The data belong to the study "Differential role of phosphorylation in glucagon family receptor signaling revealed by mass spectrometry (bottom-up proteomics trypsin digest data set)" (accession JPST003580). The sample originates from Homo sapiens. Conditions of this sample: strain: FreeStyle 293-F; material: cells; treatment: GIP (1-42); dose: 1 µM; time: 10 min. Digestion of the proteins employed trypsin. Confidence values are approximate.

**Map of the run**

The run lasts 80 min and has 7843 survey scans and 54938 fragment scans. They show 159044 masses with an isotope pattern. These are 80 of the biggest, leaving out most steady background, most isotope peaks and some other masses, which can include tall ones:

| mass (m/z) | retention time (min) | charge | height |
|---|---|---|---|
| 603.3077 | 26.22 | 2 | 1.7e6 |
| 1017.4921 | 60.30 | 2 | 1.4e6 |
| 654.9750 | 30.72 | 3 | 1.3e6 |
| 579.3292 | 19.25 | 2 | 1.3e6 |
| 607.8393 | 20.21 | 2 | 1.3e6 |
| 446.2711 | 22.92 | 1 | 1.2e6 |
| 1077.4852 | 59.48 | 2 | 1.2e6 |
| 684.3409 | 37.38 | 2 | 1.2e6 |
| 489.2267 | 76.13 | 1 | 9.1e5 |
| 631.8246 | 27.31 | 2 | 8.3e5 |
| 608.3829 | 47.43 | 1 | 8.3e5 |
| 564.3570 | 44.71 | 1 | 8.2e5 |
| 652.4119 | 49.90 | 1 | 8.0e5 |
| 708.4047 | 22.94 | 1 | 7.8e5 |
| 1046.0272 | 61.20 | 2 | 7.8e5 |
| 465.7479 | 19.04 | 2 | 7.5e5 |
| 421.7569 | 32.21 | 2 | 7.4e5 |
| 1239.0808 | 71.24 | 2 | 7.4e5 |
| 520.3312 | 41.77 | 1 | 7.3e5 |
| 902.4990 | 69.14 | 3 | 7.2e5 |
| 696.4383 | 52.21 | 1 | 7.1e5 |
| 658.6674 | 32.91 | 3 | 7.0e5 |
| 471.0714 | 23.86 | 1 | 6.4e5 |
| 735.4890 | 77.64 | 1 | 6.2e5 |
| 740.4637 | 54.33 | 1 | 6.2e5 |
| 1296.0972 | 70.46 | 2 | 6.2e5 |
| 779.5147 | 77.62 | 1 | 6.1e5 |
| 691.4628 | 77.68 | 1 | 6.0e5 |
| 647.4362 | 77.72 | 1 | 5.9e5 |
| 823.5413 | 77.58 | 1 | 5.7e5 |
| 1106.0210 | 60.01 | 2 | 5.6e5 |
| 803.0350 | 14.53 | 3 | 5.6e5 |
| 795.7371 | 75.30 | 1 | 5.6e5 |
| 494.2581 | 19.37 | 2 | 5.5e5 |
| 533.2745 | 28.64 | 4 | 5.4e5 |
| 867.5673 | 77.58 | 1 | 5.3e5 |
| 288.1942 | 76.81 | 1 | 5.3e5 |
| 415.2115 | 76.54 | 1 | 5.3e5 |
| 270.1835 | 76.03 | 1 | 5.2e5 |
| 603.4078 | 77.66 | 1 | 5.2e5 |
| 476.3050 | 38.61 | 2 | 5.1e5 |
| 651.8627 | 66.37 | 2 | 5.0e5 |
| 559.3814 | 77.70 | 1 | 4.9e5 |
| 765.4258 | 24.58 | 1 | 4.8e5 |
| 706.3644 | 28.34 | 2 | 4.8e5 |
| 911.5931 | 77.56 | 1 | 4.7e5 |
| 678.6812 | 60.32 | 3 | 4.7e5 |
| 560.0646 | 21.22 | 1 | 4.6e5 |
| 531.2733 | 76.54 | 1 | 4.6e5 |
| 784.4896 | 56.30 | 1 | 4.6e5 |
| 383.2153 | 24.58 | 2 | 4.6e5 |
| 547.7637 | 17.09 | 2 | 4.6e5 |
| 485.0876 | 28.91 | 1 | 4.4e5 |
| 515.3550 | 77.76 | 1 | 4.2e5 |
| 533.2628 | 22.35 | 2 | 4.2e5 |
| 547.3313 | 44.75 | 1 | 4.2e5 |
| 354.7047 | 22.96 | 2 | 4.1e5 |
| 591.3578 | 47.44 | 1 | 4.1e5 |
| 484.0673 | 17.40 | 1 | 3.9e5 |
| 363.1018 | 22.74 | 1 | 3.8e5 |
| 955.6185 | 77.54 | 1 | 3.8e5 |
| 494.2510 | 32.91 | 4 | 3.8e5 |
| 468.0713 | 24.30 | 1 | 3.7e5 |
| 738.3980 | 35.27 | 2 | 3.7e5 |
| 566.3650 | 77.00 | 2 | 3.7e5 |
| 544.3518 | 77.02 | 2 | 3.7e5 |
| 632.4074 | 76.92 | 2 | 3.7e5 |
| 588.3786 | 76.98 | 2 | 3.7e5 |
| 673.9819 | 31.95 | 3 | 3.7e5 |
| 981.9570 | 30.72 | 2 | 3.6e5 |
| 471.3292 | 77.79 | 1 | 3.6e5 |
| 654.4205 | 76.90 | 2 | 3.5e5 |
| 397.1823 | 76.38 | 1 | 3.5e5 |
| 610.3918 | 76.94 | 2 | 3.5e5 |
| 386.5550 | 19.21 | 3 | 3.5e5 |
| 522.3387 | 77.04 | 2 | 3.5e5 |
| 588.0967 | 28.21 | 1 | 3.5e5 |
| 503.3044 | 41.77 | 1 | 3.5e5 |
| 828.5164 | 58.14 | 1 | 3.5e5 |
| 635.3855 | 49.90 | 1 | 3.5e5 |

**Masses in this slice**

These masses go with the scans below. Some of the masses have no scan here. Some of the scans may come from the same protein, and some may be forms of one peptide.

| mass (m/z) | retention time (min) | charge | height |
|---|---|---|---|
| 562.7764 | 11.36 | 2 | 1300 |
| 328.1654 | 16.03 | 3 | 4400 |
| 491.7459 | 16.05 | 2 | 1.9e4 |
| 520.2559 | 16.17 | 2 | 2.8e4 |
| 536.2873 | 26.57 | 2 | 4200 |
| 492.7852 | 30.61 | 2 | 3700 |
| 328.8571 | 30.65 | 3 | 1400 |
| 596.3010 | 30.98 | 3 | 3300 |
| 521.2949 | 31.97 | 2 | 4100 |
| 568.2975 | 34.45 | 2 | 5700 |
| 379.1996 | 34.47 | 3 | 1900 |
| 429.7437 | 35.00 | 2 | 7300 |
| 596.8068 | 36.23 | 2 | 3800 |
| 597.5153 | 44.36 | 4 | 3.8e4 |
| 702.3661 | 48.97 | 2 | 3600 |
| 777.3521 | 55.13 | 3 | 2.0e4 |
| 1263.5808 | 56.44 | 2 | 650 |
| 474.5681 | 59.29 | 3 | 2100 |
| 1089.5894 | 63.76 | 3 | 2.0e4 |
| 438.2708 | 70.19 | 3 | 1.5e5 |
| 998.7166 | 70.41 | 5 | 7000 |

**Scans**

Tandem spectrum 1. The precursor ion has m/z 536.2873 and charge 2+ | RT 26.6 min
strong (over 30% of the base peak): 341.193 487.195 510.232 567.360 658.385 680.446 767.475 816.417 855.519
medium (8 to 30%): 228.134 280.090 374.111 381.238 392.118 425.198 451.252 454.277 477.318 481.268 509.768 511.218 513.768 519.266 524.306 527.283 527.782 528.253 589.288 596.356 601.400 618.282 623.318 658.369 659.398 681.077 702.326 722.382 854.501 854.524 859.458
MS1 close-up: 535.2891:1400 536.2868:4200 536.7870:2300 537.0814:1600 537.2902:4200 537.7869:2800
Best match: [Carbamidomethyl]-C[Carbamidomethyl]SSILLHGK
Certainty: highly likely, 90%
Not ruled out: none
Protein: Sodium/potassium-transporting ATPase subunit alpha-1 (ATP1A1, P05023)
Ion assignments: y3 (341.193), y4 (454.277), y5 (567.360), y6 (680.446), y7 (767.475), y8 (854.501), b3 (392.118), b5 (618.282), b3-H2O (374.111), b4-H2O (487.195), parent-H2O++ (527.283), int. ILLH (477.318), parent-H2O++ M+1 (527.782)

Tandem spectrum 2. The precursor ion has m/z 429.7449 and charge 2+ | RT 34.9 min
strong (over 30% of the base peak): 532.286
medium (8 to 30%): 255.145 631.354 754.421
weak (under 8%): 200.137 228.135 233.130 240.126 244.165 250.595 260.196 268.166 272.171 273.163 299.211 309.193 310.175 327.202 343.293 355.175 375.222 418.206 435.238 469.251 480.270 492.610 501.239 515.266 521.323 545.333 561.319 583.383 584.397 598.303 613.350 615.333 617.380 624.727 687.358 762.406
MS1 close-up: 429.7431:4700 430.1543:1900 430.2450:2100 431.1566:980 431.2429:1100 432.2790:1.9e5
Best match: NLVM[Oxidation]PLR
Certainty: about even, 55%
Not ruled out: none
Protein: Calcium-activated potassium channel subunit alpha-1 (KCNMA1, Q12791), if the peptide is right
Ion assignments: y4 (532.286), y5 (631.354), b2 (228.135), b3 (327.202), y4-NH3 (515.266), b3-H2O (309.193), b3-NH3 (310.175), a2 (200.137), a3 (299.211)

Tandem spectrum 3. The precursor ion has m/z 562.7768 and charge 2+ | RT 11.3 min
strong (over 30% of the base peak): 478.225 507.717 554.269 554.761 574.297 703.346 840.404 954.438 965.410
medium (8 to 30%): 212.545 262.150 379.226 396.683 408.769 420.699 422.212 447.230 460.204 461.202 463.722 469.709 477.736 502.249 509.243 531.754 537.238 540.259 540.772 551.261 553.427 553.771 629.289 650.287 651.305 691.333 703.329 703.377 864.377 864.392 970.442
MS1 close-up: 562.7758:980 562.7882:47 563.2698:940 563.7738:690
Best match: [Carbamidomethyl]-INHEGEVNR
Certainty: more likely than not, 75%
Not ruled out: none
Protein: Histone-binding protein RBBP7 (RBBP7, Q16576) (or a close relative), if the peptide is right
Ion assignments: y5 (574.297), y6 (703.329), y7 (840.404), y7++ (420.699), y8 (954.438), b3 (422.212), b4 (551.261), parent-H2O++ (553.771), parent-NH3++ (554.269)

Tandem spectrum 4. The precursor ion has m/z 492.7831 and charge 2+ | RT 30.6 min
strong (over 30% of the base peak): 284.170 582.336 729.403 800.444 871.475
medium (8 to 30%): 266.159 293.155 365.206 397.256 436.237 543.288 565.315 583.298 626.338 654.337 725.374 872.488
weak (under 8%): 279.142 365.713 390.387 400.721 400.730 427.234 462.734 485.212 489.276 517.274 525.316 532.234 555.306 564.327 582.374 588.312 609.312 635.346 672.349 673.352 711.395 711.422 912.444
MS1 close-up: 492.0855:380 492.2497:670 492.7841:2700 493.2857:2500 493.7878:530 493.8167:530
Best match: LAAFGQLHK
Certainty: almost certain, 99%
Not ruled out: none
Protein: Interleukin enhancer-binding factor 3 (ILF3, Q12906)
Ion assignments: y2 (284.170), y3 (397.256), y4 (525.316), y5 (582.336), y6 (729.403), y6++ (365.206), y7 (800.444), y7++ (400.721), y8 (871.475), y8++ (436.237), b6 (588.312), y2-H2O (266.159), y5-NH3 (565.315)

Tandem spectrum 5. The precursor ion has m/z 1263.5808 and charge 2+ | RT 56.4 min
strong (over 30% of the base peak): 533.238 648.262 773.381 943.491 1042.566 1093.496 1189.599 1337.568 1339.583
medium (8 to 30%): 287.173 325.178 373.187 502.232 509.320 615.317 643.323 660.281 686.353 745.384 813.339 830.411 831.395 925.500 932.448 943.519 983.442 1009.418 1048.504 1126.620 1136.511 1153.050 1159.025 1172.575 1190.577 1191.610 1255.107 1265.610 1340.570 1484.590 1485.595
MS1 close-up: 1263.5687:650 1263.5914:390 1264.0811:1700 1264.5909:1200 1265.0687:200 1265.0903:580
Best match: VLEC[Carbamidomethyl]LASGIVM[Oxidation]PDGSGIYDPC[Carbamidomethyl]EK
Certainty: highly likely, 90%
Not ruled out: none
Protein: Interleukin enhancer-binding factor 3 (ILF3, Q12906)
Ion assignments: y4 (533.238), y5 (648.262), y12 (1337.568), y13 (1484.590), b4 (502.232), b5 (615.317), b6 (686.353), b7 (773.381), b8 (830.411), b9 (943.491), b10 (1042.566), b11 (1189.599), y12-H2O++ (660.281), y13 M+1 (1485.595)

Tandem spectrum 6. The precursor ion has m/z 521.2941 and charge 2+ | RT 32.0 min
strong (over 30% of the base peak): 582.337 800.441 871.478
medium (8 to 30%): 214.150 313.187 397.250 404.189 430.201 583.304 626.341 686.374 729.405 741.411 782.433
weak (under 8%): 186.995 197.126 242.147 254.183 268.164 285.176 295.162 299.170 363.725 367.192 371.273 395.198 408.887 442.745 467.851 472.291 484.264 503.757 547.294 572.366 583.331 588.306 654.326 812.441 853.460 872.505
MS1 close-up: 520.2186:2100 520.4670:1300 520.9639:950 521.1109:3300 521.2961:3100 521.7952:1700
Against scan 4, this peptide measures about 57.02 Da heavier. Shared peaks include scan 4's y5, y6, y7 and y8.
Best match: [Carbamidomethyl]-LAAFGQLHK
Certainty: highly likely, 85%
Not ruled out: none
Protein: Interleukin enhancer-binding factor 3 (ILF3, Q12906)
Ion assignments: y5 (582.337), y6 (729.405), y7 (800.441), y8 (871.478), b2 (242.147), b3 (313.187), int. GQL (299.170)

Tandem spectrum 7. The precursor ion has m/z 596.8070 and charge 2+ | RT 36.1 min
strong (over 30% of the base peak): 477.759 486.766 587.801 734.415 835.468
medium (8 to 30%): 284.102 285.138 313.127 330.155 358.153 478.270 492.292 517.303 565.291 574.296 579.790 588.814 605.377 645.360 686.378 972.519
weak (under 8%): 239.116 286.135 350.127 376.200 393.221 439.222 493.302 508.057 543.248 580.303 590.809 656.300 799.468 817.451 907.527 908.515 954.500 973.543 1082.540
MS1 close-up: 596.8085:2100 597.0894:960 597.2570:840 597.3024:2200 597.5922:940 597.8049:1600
Best match: [Carbamidomethyl]-YHTEIVFAR
Certainty: more likely than not, 80%
Not ruled out: none
Protein: Sodium/potassium-transporting ATPase subunit alpha-1 (ATP1A1, P05023), if the peptide is right
Ion assignments: y3 (393.221), y4 (492.292), y5 (605.377), y6 (734.415), y7 (835.468), y8 (972.519), y8++ (486.766), b2 (358.153), y3-NH3 (376.200), y7-H2O (817.451), y8-H2O (954.500), y8-H2O++ (477.759), a2 (330.155), parent-H2O++ (587.801), int. HT (239.116)

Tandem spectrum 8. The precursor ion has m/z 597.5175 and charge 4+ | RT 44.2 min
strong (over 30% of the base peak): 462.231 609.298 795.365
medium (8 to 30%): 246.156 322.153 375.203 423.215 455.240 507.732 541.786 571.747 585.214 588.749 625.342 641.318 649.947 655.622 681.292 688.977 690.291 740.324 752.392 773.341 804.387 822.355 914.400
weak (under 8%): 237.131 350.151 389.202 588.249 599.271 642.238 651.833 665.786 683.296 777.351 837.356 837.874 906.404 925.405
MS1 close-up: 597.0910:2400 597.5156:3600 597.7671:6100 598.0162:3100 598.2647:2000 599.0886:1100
Best match: AFVHWYVGEGM[Carbamidomethyl]EEGEFSEAR
Certainty: less likely, 20%
Not ruled out: AFVHWYVGE[Carbamidomethyl]GMEEGEFSEAR, less likely, 10%; AFVHWYVGEGME[Carbamidomethyl]EGEFSEAR, less likely, 5%
The doubt is over which residue is modified.
Protein: Tubulin alpha-1A chain (TUBA1A, Q71U36) (or a close relative), if the peptide is right
Ion assignments (top candidate): y2 (246.156), y3 (375.203), y4 (462.231), y5 (609.298), y7 (795.365), b4 (455.240), b5 (641.318), b6 (804.387), y7-H2O (777.351), y8-H2O (906.404), int. WY-CO (322.153), int. WY (350.151), int. VHW (423.215)

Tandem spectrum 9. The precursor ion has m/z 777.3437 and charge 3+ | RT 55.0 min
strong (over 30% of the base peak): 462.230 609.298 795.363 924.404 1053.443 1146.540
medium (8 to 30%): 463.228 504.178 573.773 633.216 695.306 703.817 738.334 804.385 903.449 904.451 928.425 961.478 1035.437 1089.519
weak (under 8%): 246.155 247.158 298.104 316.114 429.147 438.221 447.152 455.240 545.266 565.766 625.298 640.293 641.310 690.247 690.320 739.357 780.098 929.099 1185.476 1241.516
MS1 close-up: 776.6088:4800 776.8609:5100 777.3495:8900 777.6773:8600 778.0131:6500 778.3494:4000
Best match: AFVHWYVGEGMEEGEFSEAR
Certainty: almost certain, 99%
Not ruled out: none
Protein: Tubulin alpha-1A chain (TUBA1A, Q71U36) (or a close relative)
Ion assignments: y2 (246.155), y4 (462.230), y5 (609.298), y6 (738.334), y7 (795.363), y8 (924.404), y9 (1053.443), y11 (1241.516), b4 (455.240), b5 (641.310), b6 (804.385), b7 (903.449), b9 (1089.519), b9++ (545.266), b10 (1146.540), b10++ (573.773), b12++ (703.817), y9-H2O (1035.437), int. EEG-H2O (298.104), int. EEG (316.114), int. EGME (447.152), b7 M+1 (904.451)

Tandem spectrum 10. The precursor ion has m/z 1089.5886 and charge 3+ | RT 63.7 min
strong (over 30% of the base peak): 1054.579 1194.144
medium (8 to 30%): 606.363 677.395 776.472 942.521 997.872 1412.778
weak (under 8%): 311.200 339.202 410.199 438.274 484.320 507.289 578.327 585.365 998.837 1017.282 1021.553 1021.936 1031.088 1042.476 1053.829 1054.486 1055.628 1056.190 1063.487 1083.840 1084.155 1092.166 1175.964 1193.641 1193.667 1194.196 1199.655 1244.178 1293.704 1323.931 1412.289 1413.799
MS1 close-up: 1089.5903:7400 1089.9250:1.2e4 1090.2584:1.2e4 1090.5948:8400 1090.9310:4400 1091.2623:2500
Best match: no confident match

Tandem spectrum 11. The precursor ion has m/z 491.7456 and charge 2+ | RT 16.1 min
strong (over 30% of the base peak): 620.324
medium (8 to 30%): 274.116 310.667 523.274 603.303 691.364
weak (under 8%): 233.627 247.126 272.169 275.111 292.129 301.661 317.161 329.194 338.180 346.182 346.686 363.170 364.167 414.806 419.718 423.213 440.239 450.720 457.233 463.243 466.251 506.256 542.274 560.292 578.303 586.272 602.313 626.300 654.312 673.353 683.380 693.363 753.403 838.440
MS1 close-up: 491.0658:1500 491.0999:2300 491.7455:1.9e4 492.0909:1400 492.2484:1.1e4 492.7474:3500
Best match: GSFAPGHGPR
Certainty: almost certain, 99%
Not ruled out: none
Protein: Transmembrane protein 160 (TMEM160, Q9NX00)
Ion assignments: y2 (272.169), y3 (329.194), y4 (466.251), y5 (523.274), y6 (620.324), y6++ (310.667), y7 (691.364), y7++ (346.182), y8 (838.440), y8++ (419.718), y9++ (463.243), b3 (292.129), b4 (363.170), b7 (654.312), y5-NH3 (506.256), y6-NH3 (603.303), b3-H2O (274.116), a7 (626.300)

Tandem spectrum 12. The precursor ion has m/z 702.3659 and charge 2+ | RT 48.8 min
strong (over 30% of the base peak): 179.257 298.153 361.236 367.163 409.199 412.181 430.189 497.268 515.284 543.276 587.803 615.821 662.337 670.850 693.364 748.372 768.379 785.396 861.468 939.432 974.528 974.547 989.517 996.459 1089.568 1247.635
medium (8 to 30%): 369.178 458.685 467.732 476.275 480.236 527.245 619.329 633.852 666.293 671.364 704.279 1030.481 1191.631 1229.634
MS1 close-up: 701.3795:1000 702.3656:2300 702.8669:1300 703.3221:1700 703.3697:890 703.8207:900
Best match: [Carbamidomethyl]-VGTDLLEEEITK
Certainty: more likely than not, 75%
Not ruled out: none
Protein: Elongation factor 1-delta (EEF1D, P29692), if the peptide is right
Ion assignments: y5 (619.329), y6 (748.372), y8 (974.547), y9 (1089.568), y11 (1247.635), b4 (430.189), b5 (543.276), b7 (785.396), y11-H2O (1229.634), b4-H2O (412.181), a5 (515.284), parent-H2O++ (693.364)

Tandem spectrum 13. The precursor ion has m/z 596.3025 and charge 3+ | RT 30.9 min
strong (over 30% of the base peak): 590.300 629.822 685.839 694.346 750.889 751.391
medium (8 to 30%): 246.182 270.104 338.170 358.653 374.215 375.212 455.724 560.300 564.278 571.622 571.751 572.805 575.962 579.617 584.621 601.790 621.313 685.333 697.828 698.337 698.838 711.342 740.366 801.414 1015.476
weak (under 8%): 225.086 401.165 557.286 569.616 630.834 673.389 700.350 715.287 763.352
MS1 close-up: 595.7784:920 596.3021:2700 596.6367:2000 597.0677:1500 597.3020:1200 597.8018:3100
Best match: not identified

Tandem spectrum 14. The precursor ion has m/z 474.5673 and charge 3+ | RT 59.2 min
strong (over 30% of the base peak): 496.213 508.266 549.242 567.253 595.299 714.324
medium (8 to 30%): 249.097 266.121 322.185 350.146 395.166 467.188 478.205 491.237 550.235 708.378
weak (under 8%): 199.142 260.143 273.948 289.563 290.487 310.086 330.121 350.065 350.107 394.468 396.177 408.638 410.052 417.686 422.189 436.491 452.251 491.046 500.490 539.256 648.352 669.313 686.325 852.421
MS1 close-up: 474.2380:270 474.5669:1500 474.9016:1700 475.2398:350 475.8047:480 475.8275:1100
Best match: [Carbamidomethyl]-AHETAFLSWFR
Certainty: more likely than not, 75%
Not ruled out: none
Protein: Transmembrane protein 160 (TMEM160, Q9NX00), if the peptide is right
Ion assignments: y2 (322.185), y3 (508.266), y4 (595.299), y5 (708.378), b2 (266.121), b3 (395.166), b4 (496.213), b5 (567.253), b6 (714.324), y3-NH3 (491.237), b4-H2O (478.205), b5-H2O (549.242), a5 (539.256), a6 (686.325)

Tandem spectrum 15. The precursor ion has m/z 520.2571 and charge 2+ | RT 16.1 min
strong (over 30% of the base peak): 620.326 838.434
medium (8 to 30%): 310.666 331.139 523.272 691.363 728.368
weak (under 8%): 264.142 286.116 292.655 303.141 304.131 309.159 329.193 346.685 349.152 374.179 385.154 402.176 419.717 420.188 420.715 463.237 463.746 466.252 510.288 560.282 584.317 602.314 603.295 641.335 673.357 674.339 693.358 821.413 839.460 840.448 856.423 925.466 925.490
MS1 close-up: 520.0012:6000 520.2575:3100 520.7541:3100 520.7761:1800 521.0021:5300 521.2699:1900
Against scan 11, the neutral mass is about 57.02 Da heavier. The peaks in common include scan 11's y4, y5, y6, y6++, y7, y8, y8++ and y9++. Moved by the same mass: scan 11's b3 to 349.152, b4 to 420.188.
Best match: [Carbamidomethyl]-GSFAPGHGPR
Certainty: highly likely, 85%
Not ruled out: none
Protein: Transmembrane protein 160 (TMEM160, Q9NX00)
Ion assignments: y3 (329.193), y4 (466.252), y5 (523.272), y6 (620.326), y6++ (310.666), y7 (691.363), y8 (838.434), y8++ (419.717), y9 (925.466), y9++ (463.237), b3 (349.152), b4 (420.188), y6-NH3 (603.295), y7-NH3 (674.339), y8-NH3 (821.413), b3-H2O (331.139), b4-H2O (402.176)

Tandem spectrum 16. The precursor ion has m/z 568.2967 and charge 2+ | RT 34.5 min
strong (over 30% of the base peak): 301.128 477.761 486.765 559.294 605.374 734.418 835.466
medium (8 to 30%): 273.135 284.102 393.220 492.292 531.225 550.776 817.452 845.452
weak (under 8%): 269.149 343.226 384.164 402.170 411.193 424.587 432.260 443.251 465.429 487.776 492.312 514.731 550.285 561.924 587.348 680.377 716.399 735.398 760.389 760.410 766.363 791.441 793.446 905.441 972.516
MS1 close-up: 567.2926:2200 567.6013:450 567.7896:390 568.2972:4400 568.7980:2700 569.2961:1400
Best match: YHTEIVFAR
Certainty: almost certain, 99%
Not ruled out: none
Protein: Sodium/potassium-transporting ATPase subunit alpha-1 (ATP1A1, P05023)
Ion assignments: y3 (393.220), y4 (492.292), y5 (605.374), y6 (734.418), y7 (835.466), y8 (972.516), y8++ (486.765), b2 (301.128), b3 (402.170), b4 (531.225), y6-H2O (716.399), y7-H2O (817.452), y8-H2O++ (477.761), b3-H2O (384.164), a2 (273.135), parent-H2O++ (559.294), int. TEIV (443.251)

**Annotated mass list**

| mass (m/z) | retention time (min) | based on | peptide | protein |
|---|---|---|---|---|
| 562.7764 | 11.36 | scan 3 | [Carbamidomethyl]-INHEGEVNR (uncertain) | RBBP7 (or a close relative), if the peptide is right |
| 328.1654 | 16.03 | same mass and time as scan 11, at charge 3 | GSFAPGHGPR | TMEM160 |
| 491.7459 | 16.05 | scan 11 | GSFAPGHGPR | TMEM160 |
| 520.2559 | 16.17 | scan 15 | [Carbamidomethyl]-GSFAPGHGPR | TMEM160 |
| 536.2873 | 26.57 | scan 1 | [Carbamidomethyl]-C[Carbamidomethyl]SSILLHGK | ATP1A1 |
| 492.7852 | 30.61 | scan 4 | LAAFGQLHK | ILF3 |
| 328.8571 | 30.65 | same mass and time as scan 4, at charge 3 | LAAFGQLHK | ILF3 |
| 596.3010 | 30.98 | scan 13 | not assigned | - |
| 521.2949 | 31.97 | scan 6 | [Carbamidomethyl]-LAAFGQLHK | ILF3 |
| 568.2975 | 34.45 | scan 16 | YHTEIVFAR | ATP1A1 |
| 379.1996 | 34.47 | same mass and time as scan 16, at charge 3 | YHTEIVFAR | ATP1A1 |
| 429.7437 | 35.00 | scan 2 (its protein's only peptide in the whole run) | NLVM[Oxidation]PLR (uncertain) | KCNMA1, if the peptide is right (rests on one peptide) |
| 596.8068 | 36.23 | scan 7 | [Carbamidomethyl]-YHTEIVFAR (uncertain) | ATP1A1, if the peptide is right |
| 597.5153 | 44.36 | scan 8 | AFVHWYVGEGM[Carbamidomethyl]EEGEFSEAR (only a guess) | TUBA1A (or a close relative), if the peptide is right |
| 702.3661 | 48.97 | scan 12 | [Carbamidomethyl]-VGTDLLEEEITK (uncertain) | EEF1D, if the peptide is right |
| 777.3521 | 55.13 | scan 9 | AFVHWYVGEGMEEGEFSEAR | TUBA1A (or a close relative) |
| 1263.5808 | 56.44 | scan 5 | VLEC[Carbamidomethyl]LASGIVM[Oxidation]PDGSGIYDPC[Carbamidomethyl]EK | ILF3 |
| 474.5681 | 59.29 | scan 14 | [Carbamidomethyl]-AHETAFLSWFR (uncertain) | TMEM160, if the peptide is right |
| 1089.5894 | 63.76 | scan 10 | not assigned | - |
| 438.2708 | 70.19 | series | likely an ethoxylated polymer, one of a series with steps of C2H4O | - |
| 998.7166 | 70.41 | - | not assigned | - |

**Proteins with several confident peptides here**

- Scans 1 and 16: 2 peptides of Sodium/potassium-transporting ATPase subunit alpha-1 (ATP1A1, P05023). These scans cover residues 518-526 and 684-692 of its 1023 residues. Scan 7 may belong here too.
- Scans 4, 5 and 6: 2 peptides of Interleukin enhancer-binding factor 3 (ILF3, Q12906). These scans cover residues 275-297 and 324-332 of its 894 residues.